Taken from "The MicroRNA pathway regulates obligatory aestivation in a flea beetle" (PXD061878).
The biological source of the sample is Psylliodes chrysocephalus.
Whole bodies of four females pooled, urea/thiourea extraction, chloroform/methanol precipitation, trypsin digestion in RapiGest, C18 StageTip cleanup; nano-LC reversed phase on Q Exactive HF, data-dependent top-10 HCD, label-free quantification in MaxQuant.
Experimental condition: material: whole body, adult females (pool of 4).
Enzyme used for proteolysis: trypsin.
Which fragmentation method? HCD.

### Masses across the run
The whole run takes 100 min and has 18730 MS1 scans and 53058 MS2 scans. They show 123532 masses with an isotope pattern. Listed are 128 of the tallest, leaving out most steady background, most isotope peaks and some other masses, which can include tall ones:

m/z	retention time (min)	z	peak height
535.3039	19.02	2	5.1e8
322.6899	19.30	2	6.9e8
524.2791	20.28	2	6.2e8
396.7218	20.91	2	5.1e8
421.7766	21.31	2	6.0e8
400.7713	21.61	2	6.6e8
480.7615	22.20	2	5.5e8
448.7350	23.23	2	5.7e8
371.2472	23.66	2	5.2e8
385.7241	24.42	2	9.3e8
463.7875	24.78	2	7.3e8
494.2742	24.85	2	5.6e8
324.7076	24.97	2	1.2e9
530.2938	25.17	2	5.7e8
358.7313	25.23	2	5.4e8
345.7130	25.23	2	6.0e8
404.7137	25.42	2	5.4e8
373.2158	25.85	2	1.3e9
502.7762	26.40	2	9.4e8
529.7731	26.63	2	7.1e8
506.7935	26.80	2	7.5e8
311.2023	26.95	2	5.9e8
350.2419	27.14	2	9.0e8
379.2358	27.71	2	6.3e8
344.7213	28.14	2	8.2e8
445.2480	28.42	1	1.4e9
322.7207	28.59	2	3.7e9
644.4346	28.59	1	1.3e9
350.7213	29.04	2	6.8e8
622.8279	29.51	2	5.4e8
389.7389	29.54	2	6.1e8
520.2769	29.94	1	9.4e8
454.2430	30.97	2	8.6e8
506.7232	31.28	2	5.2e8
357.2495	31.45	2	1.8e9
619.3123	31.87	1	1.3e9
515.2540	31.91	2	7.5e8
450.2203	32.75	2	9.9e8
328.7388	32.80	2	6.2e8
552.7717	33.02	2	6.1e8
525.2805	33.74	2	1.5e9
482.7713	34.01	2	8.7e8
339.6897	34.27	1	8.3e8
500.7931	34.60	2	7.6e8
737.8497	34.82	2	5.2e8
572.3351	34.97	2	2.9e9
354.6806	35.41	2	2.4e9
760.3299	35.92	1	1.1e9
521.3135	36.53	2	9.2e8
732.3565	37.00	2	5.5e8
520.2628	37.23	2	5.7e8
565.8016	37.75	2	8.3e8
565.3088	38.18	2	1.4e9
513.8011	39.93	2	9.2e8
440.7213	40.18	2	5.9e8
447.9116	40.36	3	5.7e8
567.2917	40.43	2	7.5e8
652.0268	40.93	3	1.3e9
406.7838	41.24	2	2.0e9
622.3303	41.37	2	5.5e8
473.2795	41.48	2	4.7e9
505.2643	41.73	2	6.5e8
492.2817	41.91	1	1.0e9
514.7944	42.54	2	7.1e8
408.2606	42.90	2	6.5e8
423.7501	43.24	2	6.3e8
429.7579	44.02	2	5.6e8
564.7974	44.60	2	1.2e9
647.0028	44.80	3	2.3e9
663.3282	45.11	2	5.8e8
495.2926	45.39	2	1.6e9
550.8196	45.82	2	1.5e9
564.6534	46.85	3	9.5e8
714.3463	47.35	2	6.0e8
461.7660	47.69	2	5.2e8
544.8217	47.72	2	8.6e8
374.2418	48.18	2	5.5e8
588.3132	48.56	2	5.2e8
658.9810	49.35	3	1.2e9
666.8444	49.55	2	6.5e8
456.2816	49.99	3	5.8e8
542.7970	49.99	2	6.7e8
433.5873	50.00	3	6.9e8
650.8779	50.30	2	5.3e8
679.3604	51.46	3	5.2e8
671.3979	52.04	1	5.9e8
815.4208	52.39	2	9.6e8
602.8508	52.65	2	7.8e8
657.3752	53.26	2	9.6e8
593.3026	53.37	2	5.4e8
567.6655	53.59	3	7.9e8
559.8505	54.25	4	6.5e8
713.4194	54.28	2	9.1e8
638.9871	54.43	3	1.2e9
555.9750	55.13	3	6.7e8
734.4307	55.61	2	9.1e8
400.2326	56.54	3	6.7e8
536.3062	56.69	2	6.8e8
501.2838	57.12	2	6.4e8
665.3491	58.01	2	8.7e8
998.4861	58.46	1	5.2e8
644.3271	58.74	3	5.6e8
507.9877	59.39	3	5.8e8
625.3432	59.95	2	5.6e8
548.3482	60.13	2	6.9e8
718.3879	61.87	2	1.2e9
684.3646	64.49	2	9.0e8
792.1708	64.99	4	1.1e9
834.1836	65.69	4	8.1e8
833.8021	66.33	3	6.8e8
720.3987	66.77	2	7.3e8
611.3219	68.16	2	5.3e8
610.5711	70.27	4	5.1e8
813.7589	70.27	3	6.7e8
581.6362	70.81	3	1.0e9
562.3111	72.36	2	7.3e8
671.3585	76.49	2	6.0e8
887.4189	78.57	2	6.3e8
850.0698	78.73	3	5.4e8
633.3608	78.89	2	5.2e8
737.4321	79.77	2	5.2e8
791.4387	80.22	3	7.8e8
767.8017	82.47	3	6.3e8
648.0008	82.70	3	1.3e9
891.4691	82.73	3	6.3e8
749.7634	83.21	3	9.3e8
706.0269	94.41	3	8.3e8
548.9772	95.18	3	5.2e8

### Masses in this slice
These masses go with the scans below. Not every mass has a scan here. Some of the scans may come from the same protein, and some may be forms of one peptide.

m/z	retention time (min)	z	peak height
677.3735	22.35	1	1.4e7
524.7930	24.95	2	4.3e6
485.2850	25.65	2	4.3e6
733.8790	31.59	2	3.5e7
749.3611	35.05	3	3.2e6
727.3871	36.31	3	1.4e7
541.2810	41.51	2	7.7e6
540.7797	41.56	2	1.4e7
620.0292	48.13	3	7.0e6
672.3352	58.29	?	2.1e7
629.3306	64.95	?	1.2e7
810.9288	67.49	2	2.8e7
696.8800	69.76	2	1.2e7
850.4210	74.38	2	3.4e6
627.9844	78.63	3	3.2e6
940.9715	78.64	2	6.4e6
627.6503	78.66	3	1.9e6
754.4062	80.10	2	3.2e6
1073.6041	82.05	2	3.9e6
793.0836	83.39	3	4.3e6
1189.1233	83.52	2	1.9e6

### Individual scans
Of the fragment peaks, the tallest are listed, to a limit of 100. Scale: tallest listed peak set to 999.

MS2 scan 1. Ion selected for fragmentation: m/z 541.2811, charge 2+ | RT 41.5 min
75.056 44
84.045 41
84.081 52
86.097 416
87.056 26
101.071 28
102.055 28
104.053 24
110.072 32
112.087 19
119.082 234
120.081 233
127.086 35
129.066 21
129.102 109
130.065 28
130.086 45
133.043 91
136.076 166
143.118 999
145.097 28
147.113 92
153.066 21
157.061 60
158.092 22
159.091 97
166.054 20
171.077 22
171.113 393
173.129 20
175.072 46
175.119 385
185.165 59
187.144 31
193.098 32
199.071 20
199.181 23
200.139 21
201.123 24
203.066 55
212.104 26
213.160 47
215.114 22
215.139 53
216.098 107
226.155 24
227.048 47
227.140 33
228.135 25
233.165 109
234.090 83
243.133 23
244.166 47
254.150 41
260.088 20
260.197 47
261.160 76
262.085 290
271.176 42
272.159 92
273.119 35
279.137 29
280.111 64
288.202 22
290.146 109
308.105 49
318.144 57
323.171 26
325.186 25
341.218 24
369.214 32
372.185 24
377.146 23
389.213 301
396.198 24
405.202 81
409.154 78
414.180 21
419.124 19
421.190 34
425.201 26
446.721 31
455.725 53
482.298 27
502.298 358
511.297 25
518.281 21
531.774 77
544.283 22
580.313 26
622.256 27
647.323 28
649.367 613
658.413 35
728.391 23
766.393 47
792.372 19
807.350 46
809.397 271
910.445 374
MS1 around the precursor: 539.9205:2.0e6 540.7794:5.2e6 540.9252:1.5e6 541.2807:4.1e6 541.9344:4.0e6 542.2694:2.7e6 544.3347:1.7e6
Peak labels: -
Proposed sequence: no reliable match

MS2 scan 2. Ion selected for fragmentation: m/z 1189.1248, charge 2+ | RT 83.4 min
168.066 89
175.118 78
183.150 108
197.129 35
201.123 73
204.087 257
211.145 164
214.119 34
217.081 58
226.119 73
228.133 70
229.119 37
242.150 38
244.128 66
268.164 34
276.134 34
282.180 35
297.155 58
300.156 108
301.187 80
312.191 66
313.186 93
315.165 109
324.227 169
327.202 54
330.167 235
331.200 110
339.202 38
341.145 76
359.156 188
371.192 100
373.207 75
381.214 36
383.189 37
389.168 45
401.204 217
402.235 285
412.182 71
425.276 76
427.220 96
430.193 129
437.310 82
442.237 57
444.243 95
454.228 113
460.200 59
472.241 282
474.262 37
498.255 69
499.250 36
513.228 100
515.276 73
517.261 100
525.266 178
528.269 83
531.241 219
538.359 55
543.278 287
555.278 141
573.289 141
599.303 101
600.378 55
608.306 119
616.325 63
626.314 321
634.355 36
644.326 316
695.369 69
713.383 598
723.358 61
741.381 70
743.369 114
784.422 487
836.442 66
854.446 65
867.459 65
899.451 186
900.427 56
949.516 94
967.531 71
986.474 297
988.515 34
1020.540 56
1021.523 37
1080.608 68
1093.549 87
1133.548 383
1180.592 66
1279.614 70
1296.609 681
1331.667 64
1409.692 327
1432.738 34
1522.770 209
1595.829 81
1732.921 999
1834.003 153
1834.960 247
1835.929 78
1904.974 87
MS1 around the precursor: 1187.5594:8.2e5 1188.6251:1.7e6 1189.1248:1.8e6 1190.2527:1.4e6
Peak labels: y3 at 301.187, y4 at 402.235, y5 at 517.261, y6 at 616.325, y7 at 713.383, y8 at 784.422, y9 at 899.451, y10 at 986.474, y11 at 1133.548, y12 at 1296.609, y13 at 1409.692, y14 at 1522.770, y16 at 1732.921, y18 at 1904.974, y19^2 at 988.515, b2 at 217.081, b3 at 330.167, b4 at 401.204, b5 at 472.241, b6 at 543.278, b7 at 644.326, b8 at 741.381, b10 at 967.531, y5-H2O at 499.250, y6-NH3 at 599.303, y7-H2O at 695.369, b4-H2O at 383.189, b5-H2O at 454.228, b6-H2O at 525.266, b7-H2O at 626.314, b8-H2O at 723.358, b9-H2O at 836.442, a4 at 373.207, a5 at 444.243, int. PI-CO at 183.150, int. PV at 197.129, int. DI-CO at 201.123, int. PI at 211.145, int. AAA at 214.119, int. AAT-H2O at 226.119, int. DI at 229.119, int. AAT at 244.128, int. APV at 268.164, int. DIA at 300.156, int. TPI at 312.191, int. AAAT at 315.165, int. PIL at 324.227, int. IAAA at 327.202, int. DIAA at 371.192, int. TPIL at 425.276, int. PILI at 437.310, int. PILIY at 600.378
Proposed sequence: TDIAAATPILIYFSDAPVDTGPK isolated at M+1
Chance of being right: 99%
Alternatives: n/a
From: NTF2 domain-containing protein (PSYICH_LOCUS7055, A0A9P0G897)

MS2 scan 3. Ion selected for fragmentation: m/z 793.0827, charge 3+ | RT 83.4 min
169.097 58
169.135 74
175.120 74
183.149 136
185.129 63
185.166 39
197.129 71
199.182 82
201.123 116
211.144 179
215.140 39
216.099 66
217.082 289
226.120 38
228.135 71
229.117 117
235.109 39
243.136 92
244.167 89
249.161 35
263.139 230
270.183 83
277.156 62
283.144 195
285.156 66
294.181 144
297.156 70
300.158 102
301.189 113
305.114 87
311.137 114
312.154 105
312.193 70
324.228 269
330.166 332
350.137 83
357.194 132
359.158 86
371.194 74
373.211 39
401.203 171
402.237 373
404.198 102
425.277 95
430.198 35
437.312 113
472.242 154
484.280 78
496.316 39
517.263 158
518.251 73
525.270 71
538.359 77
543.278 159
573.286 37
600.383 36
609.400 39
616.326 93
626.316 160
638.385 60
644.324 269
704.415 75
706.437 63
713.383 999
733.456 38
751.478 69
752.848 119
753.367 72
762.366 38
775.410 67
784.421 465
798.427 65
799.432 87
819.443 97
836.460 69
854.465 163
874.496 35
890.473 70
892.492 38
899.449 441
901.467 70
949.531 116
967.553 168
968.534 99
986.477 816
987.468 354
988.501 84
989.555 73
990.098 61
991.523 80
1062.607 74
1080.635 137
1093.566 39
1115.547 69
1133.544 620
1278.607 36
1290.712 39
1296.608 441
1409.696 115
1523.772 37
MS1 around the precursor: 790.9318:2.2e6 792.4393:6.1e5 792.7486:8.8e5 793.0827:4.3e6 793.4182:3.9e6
Peak labels: y2 at 244.167, y3 at 301.189, y4 at 402.237, y5 at 517.263, y6 at 616.326, y7 at 713.383, y7^2 at 357.194, y8 at 784.421, y9 at 899.449, y10 at 986.477, y11 at 1133.544, y12 at 1296.608, y13 at 1409.696, b2 at 217.082, b3 at 330.166, b4 at 401.203, b5 at 472.242, b6 at 543.278, b7 at 644.324, b9 at 854.465, b10 at 967.553, b11 at 1080.635, y6-NH3^2 at 300.158, y11-H2O at 1115.547, y12-H2O at 1278.607, y14-NH3^2 at 753.367, b3-H2O at 312.154, b6-H2O at 525.270, b7-H2O at 626.316, b9-H2O at 836.460, b10-H2O at 949.531, b11-H2O at 1062.607, a4 at 373.211, int. AP at 169.097, int. PV-CO at 169.135, int. PI-CO at 183.149, int. IA at 185.129, int. PV at 197.129, int. DI-CO at 201.123, int. PI at 211.144, int. DI at 229.117, int. FS at 235.109, int. IY-CO at 249.161, int. IY at 277.156, int. YF-CO at 283.144, int. TPI-H2O at 294.181, int. YF at 311.137, int. TPI at 312.193, int. PIL at 324.228, int. FSD at 350.137, int. DIAA at 371.194, int. TPIL at 425.277, int. PILI at 437.312
Proposed sequence: TDIAAATPILIYFSDAPVDTGPK isolated at M+1
Chance of being right: 99%
Alternatives: n/a
From: NTF2 domain-containing protein (PSYICH_LOCUS7055, A0A9P0G897)

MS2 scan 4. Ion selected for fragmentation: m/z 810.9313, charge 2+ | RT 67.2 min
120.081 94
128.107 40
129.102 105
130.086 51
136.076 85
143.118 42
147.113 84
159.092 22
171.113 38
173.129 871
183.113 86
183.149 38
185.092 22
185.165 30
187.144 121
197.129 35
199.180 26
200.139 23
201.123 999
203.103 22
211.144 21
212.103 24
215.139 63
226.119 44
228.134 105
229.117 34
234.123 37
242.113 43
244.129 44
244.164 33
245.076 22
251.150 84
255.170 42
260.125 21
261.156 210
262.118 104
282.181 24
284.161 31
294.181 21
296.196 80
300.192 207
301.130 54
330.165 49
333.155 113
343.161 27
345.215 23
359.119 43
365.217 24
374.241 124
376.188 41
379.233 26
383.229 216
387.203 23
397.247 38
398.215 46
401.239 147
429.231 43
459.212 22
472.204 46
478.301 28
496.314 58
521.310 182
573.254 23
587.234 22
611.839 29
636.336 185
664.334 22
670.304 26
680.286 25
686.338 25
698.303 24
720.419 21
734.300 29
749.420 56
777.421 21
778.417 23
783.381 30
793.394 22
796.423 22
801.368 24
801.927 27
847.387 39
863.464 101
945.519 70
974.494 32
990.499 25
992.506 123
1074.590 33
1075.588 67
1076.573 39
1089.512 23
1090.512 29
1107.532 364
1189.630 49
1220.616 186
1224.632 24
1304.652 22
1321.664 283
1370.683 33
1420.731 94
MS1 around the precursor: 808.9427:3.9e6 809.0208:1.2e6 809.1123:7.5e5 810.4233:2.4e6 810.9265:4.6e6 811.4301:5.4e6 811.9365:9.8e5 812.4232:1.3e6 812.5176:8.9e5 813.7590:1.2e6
Peak labels: y1 at 147.113, y2 at 261.156, y3 at 374.241, y4 at 521.310, y5 at 636.336, y6 at 749.420, y7 at 863.464, y8 at 992.506, y9 at 1107.532, y10 at 1220.616, y11 at 1321.664, y12 at 1420.731, b2 at 201.123, b3 at 300.192, b4 at 401.239, y1-H2O at 129.102, y1-NH3 at 130.086, y2-NH3 at 244.129, y8-H2O at 974.494, y9-H2O at 1089.512, y9-NH3 at 1090.512, b2-H2O at 183.113, b3-H2O at 282.181, b4-H2O at 383.229, b5-H2O at 496.314, a2 at 173.129, prec-H2O^2 at 801.927, int. TL-CO at 187.144, int. TL-H2O at 197.129, int. NI-CO at 200.139, int. TL at 215.139, int. NI at 228.134, int. LD at 229.117, int. DE at 245.076, int. TLD at 330.165, int. NID at 343.161, int. DEN at 359.119, int. IDF at 376.188, int. TLDE at 459.212, int. LDEN at 472.204, imm(F) at 120.081
Proposed sequence: SIVTLDENIDFLNK
Chance of being right: 99%
Alternatives: n/a
From: NTF2 domain-containing protein (PSYICH_LOCUS7055, A0A9P0G897)

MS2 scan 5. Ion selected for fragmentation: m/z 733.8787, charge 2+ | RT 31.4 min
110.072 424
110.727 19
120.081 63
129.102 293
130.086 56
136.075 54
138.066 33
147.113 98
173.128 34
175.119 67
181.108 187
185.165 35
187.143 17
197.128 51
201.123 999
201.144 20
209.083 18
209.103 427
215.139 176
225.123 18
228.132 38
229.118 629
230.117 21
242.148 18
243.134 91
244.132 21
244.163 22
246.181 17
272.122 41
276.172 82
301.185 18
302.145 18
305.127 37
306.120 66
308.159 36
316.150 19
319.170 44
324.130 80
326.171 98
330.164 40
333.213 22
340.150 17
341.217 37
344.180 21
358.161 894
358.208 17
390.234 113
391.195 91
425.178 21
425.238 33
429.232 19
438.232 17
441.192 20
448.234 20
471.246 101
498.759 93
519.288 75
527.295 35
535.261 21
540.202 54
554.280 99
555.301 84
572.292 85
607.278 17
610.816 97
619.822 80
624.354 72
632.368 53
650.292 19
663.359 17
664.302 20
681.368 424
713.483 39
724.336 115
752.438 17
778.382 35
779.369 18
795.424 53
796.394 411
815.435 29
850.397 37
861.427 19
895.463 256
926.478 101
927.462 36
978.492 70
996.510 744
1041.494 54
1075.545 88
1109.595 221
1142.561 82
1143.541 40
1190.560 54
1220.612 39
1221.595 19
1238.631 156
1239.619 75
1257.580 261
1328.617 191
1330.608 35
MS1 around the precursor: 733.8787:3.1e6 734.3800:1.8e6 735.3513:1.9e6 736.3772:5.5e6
Peak labels: y1 at 147.113, y3 at 438.232, y6 at 815.435, y7 at 978.492, y8 at 1075.545, y9 at 1190.560, b2 at 276.172, b3 at 391.195, y1-H2O at 129.102, y1-NH3 at 130.086, imm(F) at 120.081, imm(Y) at 136.075
Proposed sequence: FKDPYYTIQYK isolated at M+1
Chance of being right: 30%
Alternatives: none of these 70%
From: NTF2 domain-containing protein (PSYICH_LOCUS7055, A0A9P0G897), if the peptide is right

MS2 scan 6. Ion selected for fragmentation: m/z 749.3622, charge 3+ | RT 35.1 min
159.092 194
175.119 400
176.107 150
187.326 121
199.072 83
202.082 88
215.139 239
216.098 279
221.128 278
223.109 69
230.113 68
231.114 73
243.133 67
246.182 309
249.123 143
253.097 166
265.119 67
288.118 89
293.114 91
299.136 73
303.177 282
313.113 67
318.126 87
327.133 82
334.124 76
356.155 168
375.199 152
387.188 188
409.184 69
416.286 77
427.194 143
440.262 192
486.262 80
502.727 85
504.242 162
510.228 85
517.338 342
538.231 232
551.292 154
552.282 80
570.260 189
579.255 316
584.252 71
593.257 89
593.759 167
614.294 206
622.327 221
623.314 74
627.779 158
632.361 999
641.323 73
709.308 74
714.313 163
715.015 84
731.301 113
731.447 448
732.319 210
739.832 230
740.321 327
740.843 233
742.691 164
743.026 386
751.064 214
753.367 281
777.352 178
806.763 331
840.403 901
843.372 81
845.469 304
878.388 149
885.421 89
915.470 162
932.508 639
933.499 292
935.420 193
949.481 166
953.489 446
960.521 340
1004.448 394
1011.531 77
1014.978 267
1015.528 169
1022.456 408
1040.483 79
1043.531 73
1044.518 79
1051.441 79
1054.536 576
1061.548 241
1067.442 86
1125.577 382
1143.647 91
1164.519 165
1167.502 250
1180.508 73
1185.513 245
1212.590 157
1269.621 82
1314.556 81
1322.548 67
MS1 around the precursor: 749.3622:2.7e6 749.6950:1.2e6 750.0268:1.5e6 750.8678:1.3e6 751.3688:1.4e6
Peak labels: y2 at 246.182, y4 at 416.286, y5 at 517.338, y6 at 632.361, y8 at 845.469, y9 at 932.508, y10 at 1061.548, y16^2 at 885.421, b2 at 249.123, b5 at 614.294, b6 at 777.352, b7 at 878.388, b8 at 935.420, b9 at 1022.456, b10 at 1185.513, b10^2 at 593.257, b11 at 1314.556, y9-NH3 at 915.470, y10-H2O at 1043.531, y10-NH3 at 1044.518, b2-H2O at 231.114, b9-H2O at 1004.448, b9-H2O^2 at 502.727, b10-H2O at 1167.502, b10-H2O^2 at 584.252, a2 at 221.128, int. DTA at 288.118, int. VDTA at 387.188
Proposed sequence: FTEVHYTGSYESNVDTAVVK
Chance of being right: 99%
Alternatives: n/a
From: NTF2 domain-containing protein (PSYICH_LOCUS7055, A0A9P0G897)

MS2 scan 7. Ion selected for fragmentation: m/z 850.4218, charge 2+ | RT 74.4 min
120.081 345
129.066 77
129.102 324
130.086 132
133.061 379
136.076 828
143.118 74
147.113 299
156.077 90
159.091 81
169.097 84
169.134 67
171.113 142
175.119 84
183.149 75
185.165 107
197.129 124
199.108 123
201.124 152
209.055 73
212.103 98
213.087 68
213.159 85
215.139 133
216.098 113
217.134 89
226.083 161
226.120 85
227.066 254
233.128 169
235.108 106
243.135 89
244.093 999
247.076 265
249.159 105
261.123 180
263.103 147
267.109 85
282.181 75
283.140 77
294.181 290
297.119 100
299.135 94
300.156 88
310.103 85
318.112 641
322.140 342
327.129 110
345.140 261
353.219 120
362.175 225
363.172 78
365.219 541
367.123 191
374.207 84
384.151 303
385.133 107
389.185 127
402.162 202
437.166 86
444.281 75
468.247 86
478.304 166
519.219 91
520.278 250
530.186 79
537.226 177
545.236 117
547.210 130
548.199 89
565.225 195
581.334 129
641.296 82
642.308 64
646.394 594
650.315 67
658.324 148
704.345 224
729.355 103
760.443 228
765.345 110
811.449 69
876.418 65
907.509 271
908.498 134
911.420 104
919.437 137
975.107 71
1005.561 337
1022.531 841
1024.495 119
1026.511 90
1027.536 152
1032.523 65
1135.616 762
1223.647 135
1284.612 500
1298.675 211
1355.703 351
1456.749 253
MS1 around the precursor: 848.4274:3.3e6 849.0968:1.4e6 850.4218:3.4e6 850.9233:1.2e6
Peak labels: y1 at 147.113, y2 at 294.181, y3 at 365.219, y4 at 478.304, y6 at 646.394, y7 at 760.443, y8 at 907.509, y9 at 1022.531, y10 at 1135.616, y11 at 1298.675, y12 at 1355.703, y13 at 1456.749, b2 at 244.093, b3 at 345.140, b4 at 402.162, b5 at 565.225, y1-H2O at 129.102, y1-NH3 at 130.086, b2-H2O at 226.083, b2-NH3 at 227.066, b3-H2O at 327.129, b4-H2O at 384.151, b4-NH3 at 385.133, b5-H2O at 547.210, b5-NH3 at 548.199, a2 at 216.098, int. PA at 169.097, int. NP at 212.103, int. DF-CO at 235.108, int. DF at 263.103, int. PAI at 282.181, int. NPA at 283.140, int. TGY at 322.140, int. PAIA at 353.219, imm(F) at 120.081, imm(Y) at 136.076
Proposed sequence: DQTGYIDFNPAIAFK
Chance of being right: 99%
Alternatives: n/a
From: NTF2 domain-containing protein (PSYICH_LOCUS7055, A0A9P0G897)
Probably co-isolated: MDAVPYLFEDPEFK [z=2] - b2 at 247.076, b3 at 318.112, y4 at 520.278, y7 at 911.420, y8 at 1024.495, y10 at 1284.612

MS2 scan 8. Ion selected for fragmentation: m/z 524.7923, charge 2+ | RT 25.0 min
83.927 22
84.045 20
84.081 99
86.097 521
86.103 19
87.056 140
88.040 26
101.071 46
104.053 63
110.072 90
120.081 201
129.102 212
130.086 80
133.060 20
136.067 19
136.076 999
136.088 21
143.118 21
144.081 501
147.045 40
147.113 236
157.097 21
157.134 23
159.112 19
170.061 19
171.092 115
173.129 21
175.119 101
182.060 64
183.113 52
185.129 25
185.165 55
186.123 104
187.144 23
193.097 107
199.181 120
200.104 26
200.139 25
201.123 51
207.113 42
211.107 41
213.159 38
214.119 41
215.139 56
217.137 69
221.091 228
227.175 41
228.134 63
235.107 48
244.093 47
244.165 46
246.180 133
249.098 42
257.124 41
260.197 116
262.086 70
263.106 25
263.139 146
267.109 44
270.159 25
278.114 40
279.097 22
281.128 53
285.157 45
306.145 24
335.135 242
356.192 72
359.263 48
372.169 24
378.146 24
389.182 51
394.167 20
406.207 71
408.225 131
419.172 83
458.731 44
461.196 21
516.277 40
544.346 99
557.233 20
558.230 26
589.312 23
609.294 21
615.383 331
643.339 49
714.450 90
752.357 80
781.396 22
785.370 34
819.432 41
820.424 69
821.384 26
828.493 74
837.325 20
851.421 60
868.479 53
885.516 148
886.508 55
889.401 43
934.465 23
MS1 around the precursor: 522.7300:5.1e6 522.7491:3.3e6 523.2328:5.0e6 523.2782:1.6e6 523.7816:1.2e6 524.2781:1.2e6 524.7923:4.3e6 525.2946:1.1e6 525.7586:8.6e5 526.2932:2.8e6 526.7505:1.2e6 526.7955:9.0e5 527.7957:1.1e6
Peak labels: y1 at 147.113, y2 at 260.197, y3 at 359.263, y5 at 544.346, y6 at 615.383, y7 at 714.450, y8 at 828.493, y9 at 885.516, b2 at 221.091, b3 at 335.135, y1-H2O at 129.102, y1-NH3 at 130.086, a2 at 193.097, prec-NH3^2 at 516.277, int. VI-CO at 185.165, int. NV-CO at 186.123, int. VI at 213.159, int. NV at 214.119, int. ANA at 257.124, int. NVA at 285.157, int. VANA at 356.192, imm(K-NH3) at 84.081, imm(L/I) at 86.097, imm(N) at 87.056, imm(Y) at 136.076
Proposed sequence: YGNVANAVIK
Chance of being right: 99%
Alternatives: n/a
From: NTF2 domain-containing protein (PSYICH_LOCUS7055, A0A9P0G897)

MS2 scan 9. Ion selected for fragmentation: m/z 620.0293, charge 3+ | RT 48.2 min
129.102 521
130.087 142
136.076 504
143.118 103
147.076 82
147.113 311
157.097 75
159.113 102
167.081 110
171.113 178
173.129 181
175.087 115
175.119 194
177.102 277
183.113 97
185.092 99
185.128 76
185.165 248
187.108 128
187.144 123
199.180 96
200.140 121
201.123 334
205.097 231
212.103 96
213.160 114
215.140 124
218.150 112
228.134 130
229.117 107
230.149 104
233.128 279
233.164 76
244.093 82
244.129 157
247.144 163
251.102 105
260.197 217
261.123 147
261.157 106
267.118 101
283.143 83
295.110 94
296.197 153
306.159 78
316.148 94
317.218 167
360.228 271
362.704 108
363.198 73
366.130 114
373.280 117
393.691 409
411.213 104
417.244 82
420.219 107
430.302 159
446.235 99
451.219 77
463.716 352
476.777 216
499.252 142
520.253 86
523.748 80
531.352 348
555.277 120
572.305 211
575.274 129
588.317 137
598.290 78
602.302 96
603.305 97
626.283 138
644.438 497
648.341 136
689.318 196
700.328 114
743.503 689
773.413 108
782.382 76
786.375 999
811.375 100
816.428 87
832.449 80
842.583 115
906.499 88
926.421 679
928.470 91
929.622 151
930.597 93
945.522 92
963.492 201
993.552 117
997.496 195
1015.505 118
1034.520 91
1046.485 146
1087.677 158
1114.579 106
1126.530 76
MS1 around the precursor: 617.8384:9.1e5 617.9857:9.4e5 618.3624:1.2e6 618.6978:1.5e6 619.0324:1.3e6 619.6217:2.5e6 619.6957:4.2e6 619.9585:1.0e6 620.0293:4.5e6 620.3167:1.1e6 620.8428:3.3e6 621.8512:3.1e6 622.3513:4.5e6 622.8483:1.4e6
Peak labels: y1 at 147.113, y2 at 260.197, y3 at 317.218, y3^2 at 159.113, y4 at 430.302, y5 at 531.352, y6 at 644.438, y7 at 743.503, y8 at 842.583, y11 at 1087.677, b2 at 230.149, b5 at 572.305, b9 at 928.470, b10 at 1015.505, b11 at 1114.579, y1-H2O at 129.102, y1-NH3 at 130.087, b5-NH3 at 555.277, b8-H2O^2 at 420.219, b10-H2O at 997.496, b10-H2O^2 at 499.252
Proposed sequence: TKVENPTSASVVLTLGLK isolated at M+1
Chance of being right: 99%
Alternatives: n/a
From: NTF2 domain-containing protein (PSYICH_LOCUS7055, A0A9P0G897)

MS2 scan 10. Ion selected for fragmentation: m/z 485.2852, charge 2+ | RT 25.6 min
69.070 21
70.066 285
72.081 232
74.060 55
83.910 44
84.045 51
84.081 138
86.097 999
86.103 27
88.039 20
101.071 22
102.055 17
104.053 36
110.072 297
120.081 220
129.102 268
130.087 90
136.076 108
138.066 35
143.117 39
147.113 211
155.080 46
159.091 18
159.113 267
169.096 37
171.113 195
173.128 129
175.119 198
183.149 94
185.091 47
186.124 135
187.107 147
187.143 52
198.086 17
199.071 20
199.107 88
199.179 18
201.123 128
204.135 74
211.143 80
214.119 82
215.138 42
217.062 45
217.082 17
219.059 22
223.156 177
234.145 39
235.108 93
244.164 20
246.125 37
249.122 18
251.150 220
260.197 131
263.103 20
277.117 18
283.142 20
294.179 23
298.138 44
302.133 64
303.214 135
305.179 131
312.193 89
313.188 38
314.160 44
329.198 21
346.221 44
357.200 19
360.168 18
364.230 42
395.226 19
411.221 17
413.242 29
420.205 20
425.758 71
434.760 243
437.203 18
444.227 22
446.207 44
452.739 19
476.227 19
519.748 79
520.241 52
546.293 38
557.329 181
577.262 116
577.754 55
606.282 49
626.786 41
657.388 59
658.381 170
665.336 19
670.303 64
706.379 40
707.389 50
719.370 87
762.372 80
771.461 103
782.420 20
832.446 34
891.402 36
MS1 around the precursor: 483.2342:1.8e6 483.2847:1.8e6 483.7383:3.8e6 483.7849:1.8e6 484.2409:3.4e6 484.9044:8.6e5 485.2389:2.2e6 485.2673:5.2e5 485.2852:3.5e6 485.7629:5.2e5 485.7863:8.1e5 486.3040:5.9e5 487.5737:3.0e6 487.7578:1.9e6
Peak labels: y1 at 147.113, y2 at 260.197, y5 at 557.329, y6 at 658.381, y7 at 771.461, y8^2 at 434.760, b2 at 199.107, b3 at 312.193, b4 at 413.242, y1-H2O at 129.102, y1-NH3 at 130.087, y8-H2O^2 at 425.758, b3-H2O at 294.179, b4-H2O at 395.226, a1 at 74.060, a2 at 171.113, int. PAE at 298.138, int. PAEI at 411.221, imm(P) at 70.066, imm(E-H2O) at 84.045, imm(K-NH3) at 84.081, imm(L/I) at 86.097, imm(E) at 102.055
Proposed sequence: TPLTPAEIK
Chance of being right: 99%
Alternatives: n/a
From: NTF2 domain-containing protein (PSYICH_LOCUS7055, A0A9P0G897)

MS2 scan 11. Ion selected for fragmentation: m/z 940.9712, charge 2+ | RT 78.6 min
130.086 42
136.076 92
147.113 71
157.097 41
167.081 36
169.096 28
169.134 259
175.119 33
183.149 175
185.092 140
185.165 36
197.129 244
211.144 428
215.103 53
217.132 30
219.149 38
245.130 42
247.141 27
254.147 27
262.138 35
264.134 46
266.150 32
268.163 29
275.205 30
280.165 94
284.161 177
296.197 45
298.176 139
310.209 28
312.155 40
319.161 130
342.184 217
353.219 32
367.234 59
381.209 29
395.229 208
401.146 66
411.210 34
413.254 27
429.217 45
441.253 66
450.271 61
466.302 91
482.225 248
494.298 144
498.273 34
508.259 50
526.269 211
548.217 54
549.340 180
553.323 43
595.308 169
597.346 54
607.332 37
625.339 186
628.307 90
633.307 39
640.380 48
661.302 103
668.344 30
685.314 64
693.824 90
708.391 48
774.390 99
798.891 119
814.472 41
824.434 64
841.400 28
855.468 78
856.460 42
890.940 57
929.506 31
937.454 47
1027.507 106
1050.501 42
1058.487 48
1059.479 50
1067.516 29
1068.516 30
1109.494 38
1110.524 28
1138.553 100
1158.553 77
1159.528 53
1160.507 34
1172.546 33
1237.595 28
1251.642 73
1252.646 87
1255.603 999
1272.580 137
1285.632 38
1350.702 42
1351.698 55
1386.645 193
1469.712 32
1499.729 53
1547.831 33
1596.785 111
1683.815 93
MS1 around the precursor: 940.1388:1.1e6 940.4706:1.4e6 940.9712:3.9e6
Peak labels: y1 at 147.113, y2 at 262.138, y3 at 319.161, y4 at 482.225, y5 at 595.308, y6 at 708.391, y7 at 855.468, y9 at 1027.507, y10 at 1158.553, y11 at 1255.603, y11^2 at 628.307, y12 at 1386.645, y12^2 at 693.824, y13 at 1499.729, y14 at 1596.785, y14^2 at 798.891, y15 at 1683.815, y16^2 at 890.940, b2 at 197.129, b3 at 284.161, b4 at 381.209, b5 at 494.298, b6 at 625.339, b11 at 1172.546, b12 at 1285.632, y1-NH3 at 130.086, y11-H2O at 1237.595, y12-NH3^2 at 685.314, b3-H2O at 266.150, b6-H2O at 607.332, a2 at 169.134, a4 at 353.219, a5 at 466.302, a6 at 597.346, int. PS-CO at 157.097, int. PS-H2O at 167.081, int. PL-CO at 183.149, int. PS at 185.092, int. PL at 211.144, int. LM at 245.130, int. SPL-H2O at 280.165, int. SPL at 298.176, int. PLM at 342.184, int. PSPL at 395.229, int. PMGD at 401.146, int. SPLM at 429.217, int. PSPLM at 526.269, int. PMGDF at 548.217, int. PMGDFI at 661.302, imm(Y) at 136.076
Proposed sequence: VPSPLMPMGDFIIYGDK isolated at M+1
Chance of being right: 99%
Alternatives: n/a
From: NTF2 domain-containing protein (PSYICH_LOCUS7055, A0A9P0G897)

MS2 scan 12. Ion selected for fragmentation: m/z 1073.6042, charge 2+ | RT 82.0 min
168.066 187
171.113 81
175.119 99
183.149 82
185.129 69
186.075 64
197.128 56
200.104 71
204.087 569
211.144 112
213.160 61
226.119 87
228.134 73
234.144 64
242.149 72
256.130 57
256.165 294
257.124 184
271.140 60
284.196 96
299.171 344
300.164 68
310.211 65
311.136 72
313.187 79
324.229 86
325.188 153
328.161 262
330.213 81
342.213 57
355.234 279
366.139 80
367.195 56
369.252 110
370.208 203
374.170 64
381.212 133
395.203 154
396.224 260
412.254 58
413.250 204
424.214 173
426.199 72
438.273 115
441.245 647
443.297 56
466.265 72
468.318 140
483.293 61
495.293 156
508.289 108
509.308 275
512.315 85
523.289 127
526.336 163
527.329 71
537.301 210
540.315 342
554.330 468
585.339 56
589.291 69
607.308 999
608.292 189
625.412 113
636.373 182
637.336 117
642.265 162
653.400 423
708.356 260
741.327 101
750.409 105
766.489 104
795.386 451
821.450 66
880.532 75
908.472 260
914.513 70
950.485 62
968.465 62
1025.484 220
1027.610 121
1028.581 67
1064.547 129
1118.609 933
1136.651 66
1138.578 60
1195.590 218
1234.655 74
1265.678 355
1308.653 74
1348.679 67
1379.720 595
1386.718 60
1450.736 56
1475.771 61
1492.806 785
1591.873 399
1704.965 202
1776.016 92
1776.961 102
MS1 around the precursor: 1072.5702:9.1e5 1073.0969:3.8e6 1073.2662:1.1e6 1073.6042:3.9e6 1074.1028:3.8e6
Peak labels: y2 at 234.144, y3 at 381.212, y5 at 607.308, y6 at 708.356, y7 at 795.386, y8 at 908.472, y10 at 1118.609, y11 at 1265.678, y12 at 1379.720, y13 at 1492.806, y14 at 1591.873, y15 at 1704.965, b2 at 171.113, b3 at 299.171, b4 at 370.208, b5 at 441.245, b6 at 554.330, b7 at 653.400, b8 at 766.489, b9 at 880.532, y13-NH3 at 1475.771, b6-NH3 at 537.301, b7-NH3 at 636.373, a4 at 342.213, a5 at 413.250, a6 at 526.336, int. PI-CO at 183.149, int. AL at 185.129, int. QA at 200.104, int. PI at 211.144, int. LV at 213.160, int. IN at 228.134, int. AAL at 256.165, int. GQA at 257.124, int. QAA at 271.140, int. ALV at 284.196, int. PIL at 324.229, int. GQAA at 328.161, int. AALV at 355.234, int. PEF at 374.170
Proposed sequence: IGQAALVINFPILSTPEFSK isolated at M+1
Chance of being right: 99%
Alternatives: n/a
From: NTF2 domain-containing protein (PSYICH_LOCUS7055, A0A9P0G897)

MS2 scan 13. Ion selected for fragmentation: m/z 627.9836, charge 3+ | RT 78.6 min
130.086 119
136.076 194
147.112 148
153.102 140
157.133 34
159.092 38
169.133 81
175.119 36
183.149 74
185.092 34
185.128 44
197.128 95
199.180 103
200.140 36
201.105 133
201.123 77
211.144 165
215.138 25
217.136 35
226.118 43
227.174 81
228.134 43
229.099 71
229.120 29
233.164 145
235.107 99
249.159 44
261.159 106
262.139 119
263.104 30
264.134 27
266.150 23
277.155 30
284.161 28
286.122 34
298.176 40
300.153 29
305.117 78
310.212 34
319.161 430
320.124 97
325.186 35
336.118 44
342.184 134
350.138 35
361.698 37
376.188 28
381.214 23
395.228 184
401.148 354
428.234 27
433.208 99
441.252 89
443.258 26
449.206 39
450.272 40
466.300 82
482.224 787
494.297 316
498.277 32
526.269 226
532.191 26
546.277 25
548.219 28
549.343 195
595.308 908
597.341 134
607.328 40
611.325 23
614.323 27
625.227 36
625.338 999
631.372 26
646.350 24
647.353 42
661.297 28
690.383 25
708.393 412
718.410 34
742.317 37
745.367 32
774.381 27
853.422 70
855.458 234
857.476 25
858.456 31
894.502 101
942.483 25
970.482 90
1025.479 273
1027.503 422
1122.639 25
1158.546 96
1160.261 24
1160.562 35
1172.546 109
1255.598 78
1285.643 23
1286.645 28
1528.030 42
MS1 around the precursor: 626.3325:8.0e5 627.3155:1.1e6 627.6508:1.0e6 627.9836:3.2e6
Peak labels: y1 at 147.112, y2 at 262.139, y3 at 319.161, y4 at 482.224, y5 at 595.308, y6 at 708.393, y7 at 855.458, y7^2 at 428.234, y8 at 970.482, y9 at 1027.503, y10 at 1158.546, y11 at 1255.598, b2 at 197.128, b3 at 284.161, b4 at 381.214, b5 at 494.297, b6 at 625.338, b8 at 853.422, b10 at 1025.479, b11 at 1172.546, b12 at 1285.643, y1-NH3 at 130.086, y6-H2O at 690.383, b3-H2O at 266.150, b6-H2O at 607.328, a2 at 169.133, a5 at 466.300, a6 at 597.341, int. PL-CO at 183.149, int. PS at 185.092, int. II-CO at 199.180, int. MP-CO at 201.105, int. PL at 211.144, int. II at 227.174, int. MP at 229.099, int. FI-CO at 233.164, int. DF-CO at 235.107, int. IY-CO at 249.159, int. FI at 261.159, int. DF at 263.104, int. IY at 277.155, int. PMG at 286.122, int. SPL at 298.176, int. GDF at 320.124, int. YGD at 336.118, int. PLM at 342.184, int. DFI at 376.188, int. PSPL at 395.228, int. PMGD at 401.148, int. GDFI at 433.208, int. PSPLM at 526.269, int. PMGDF at 548.219, int. PMGDFI at 661.297, imm(Y) at 136.076, b12 isotope at 1286.645
Proposed sequence: VPSPLMPMGDFIIYGDK isolated at M+2
Chance of being right: 99%
Alternatives: n/a
From: NTF2 domain-containing protein (PSYICH_LOCUS7055, A0A9P0G897)

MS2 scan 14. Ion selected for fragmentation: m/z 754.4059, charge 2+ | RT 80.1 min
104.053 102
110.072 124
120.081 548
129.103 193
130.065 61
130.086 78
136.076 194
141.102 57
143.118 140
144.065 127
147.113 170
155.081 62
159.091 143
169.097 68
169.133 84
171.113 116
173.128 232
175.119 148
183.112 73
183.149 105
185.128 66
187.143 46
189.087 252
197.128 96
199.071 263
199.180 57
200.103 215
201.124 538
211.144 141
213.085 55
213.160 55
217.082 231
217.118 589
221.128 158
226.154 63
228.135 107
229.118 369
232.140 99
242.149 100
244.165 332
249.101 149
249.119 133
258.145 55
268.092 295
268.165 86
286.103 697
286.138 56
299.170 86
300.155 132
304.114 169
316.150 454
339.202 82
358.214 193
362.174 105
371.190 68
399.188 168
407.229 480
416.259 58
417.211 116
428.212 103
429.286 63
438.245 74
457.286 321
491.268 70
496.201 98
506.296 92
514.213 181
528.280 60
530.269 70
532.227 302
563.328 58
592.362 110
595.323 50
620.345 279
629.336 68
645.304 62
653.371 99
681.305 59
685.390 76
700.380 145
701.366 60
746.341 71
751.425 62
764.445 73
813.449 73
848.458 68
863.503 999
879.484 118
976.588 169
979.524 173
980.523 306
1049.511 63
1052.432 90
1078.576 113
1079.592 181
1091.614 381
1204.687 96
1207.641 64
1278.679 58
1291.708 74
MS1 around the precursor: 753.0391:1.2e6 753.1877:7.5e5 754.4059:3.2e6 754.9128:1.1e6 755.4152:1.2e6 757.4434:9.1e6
Peak labels: y1 at 147.113, y2 at 244.165, y3 at 407.229, y4 at 506.296, y5 at 653.371, y7 at 863.503, y8 at 976.588, y9 at 1091.614, y10 at 1204.687, b2 at 217.082, b3 at 304.114, b5 at 532.227, b6 at 645.304, y1-H2O at 129.103, y1-NH3 at 130.086, y2-H2O at 226.154, b2-H2O at 199.071, b3-H2O at 286.103, b4-H2O at 399.188, b5-H2O at 514.213, a2 at 189.087, int. SLD at 316.150, int. PIF at 358.214, int. PIFVY at 620.345, imm(F) at 120.081, imm(Y) at 136.076
Proposed sequence: DTSLDIPIFVYPK
Chance of being right: 99%
Alternatives: n/a
From: NTF2 domain-containing protein (PSYICH_LOCUS7055, A0A9P0G897)

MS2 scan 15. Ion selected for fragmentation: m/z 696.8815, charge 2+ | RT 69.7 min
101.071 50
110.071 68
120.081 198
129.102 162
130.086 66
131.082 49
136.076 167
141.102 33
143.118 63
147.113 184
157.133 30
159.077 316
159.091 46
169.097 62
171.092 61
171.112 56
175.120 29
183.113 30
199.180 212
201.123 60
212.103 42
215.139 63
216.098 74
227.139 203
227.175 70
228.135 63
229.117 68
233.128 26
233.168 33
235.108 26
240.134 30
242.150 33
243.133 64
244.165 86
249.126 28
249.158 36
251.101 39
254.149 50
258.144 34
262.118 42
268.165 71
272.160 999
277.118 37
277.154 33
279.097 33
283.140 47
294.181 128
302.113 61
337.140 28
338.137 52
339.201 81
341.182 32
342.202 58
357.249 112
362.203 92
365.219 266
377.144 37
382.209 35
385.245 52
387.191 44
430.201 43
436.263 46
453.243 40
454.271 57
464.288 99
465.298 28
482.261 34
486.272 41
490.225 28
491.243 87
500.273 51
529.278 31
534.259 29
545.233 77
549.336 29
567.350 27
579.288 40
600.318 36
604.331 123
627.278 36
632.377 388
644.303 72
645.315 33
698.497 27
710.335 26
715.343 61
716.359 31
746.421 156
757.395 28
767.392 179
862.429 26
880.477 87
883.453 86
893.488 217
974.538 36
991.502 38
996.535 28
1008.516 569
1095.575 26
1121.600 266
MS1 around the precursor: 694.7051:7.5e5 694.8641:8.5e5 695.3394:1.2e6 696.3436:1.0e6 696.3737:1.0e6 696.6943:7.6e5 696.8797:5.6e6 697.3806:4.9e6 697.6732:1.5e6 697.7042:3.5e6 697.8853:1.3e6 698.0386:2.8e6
Peak labels: y1 at 147.113, y2 at 294.181, y3 at 365.219, y4 at 464.288, y6 at 632.377, y7 at 746.421, y8 at 893.488, y9 at 1008.516, y10 at 1121.600, b2 at 159.077, b3 at 272.160, b4 at 385.245, b5 at 500.273, y1-H2O at 129.102, y1-NH3 at 130.086, y2-NH3 at 277.154, b3-H2O at 254.149, b5-H2O at 482.261, a2 at 131.082, a3 at 244.165, a4 at 357.249, int. PA-CO at 141.102, int. GL-CO at 143.118, int. PA at 169.097, int. GL at 171.112, int. LI-CO at 199.180, int. ID-CO at 201.123, int. NP at 212.103, int. LI at 227.175, int. ID at 229.117, int. AVA at 242.150, int. FN at 262.118, int. PAV at 268.165, int. NPA at 283.140, int. PAVA at 339.201, int. LID at 342.202, int. DFN at 377.144, int. NPAV at 382.209, int. PAVAF at 486.272, imm(F) at 120.081
Proposed sequence: TGLIDFNPAVAFK
Chance of being right: 99%
Alternatives: n/a
From: NTF2 domain-containing protein (PSYICH_LOCUS7055, A0A9P0G897)

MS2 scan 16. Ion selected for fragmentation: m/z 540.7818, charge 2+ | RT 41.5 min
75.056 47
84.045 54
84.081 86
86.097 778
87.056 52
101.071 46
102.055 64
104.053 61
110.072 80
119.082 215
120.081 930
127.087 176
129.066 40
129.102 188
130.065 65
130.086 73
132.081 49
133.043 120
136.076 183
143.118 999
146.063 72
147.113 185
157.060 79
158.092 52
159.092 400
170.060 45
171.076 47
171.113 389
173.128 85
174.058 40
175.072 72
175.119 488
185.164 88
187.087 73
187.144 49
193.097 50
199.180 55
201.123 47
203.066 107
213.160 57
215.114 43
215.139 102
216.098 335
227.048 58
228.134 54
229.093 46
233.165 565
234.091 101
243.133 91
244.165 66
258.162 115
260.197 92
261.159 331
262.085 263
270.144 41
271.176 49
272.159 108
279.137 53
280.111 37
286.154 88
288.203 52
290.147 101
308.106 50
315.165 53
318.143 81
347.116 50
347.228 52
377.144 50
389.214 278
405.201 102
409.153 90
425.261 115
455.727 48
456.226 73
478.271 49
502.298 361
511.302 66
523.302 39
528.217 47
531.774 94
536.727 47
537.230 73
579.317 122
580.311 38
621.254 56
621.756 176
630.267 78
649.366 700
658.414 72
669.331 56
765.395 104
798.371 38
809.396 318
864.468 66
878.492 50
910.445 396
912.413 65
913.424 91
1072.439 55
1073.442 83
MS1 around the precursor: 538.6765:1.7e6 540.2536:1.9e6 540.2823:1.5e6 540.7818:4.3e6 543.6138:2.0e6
Peak labels: y1 at 147.113, y2 at 260.197, y3 at 347.228, y4 at 478.271, y5 at 579.317, y6 at 765.395, y7 at 864.468, b2 at 216.098, b3 at 315.165, y1-H2O at 129.102, y1-NH3 at 130.086, prec-NH3^2 at 531.774, imm(K-NH3) at 84.081, imm(L/I) at 86.097, imm(N) at 87.056, imm(M) at 104.053, imm(W) at 159.092
Proposed sequence: TNVWTMSLK isolated at M+1
Chance of being right: 95%
Alternatives: n/a
From: NTF2 domain-containing protein (PSYICH_LOCUS7055, A0A9P0G897)

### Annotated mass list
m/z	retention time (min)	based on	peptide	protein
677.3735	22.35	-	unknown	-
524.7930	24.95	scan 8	YGNVANAVIK	NTF2 domain-containing protein (A0A9P0G897)
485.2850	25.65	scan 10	TPLTPAEIK	NTF2 domain-containing protein (A0A9P0G897)
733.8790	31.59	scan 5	FKDPYYTIQYK isolated at M+1 (only a guess)	NTF2 domain-containing protein (A0A9P0G897), if the peptide is right
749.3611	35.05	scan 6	FTEVHYTGSYESNVDTAVVK	NTF2 domain-containing protein (A0A9P0G897)
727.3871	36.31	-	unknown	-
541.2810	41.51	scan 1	unknown	-
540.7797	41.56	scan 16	TNVWTMSLK isolated at M+1	NTF2 domain-containing protein (A0A9P0G897)
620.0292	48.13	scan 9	TKVENPTSASVVLTLGLK isolated at M+1	NTF2 domain-containing protein (A0A9P0G897)
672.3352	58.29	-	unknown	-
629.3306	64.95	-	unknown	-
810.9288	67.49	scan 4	SIVTLDENIDFLNK	NTF2 domain-containing protein (A0A9P0G897)
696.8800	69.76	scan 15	TGLIDFNPAVAFK	NTF2 domain-containing protein (A0A9P0G897)
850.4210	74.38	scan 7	DQTGYIDFNPAIAFK	NTF2 domain-containing protein (A0A9P0G897)
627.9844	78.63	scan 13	VPSPLMPMGDFIIYGDK isolated at M+2	NTF2 domain-containing protein (A0A9P0G897)
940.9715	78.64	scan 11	VPSPLMPMGDFIIYGDK isolated at M+1	NTF2 domain-containing protein (A0A9P0G897)
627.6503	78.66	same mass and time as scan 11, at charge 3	VPSPLMPMGDFIIYGDK isolated at M+1	NTF2 domain-containing protein (A0A9P0G897)
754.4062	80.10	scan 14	DTSLDIPIFVYPK	NTF2 domain-containing protein (A0A9P0G897)
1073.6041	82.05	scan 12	IGQAALVINFPILSTPEFSK isolated at M+1	NTF2 domain-containing protein (A0A9P0G897)
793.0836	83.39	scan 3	TDIAAATPILIYFSDAPVDTGPK isolated at M+1	NTF2 domain-containing protein (A0A9P0G897)
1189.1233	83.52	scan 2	TDIAAATPILIYFSDAPVDTGPK isolated at M+1	NTF2 domain-containing protein (A0A9P0G897)

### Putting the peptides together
- Scans 2, 3, 4, 6, 7, 8, 9, 10, 11, 12, 13, 14, 15 and 16: 12 peptides of NTF2 domain-containing protein (PSYICH_LOCUS7055, A0A9P0G897). These scans cover residues 155-171, 255-267, 329-369, 429-437, 552-561, 697-709, 802-816, 1128-1141, 1306-1325, 1379-1387 and 1435-1454 of its 2246 residues. Scan 5 may belong here too.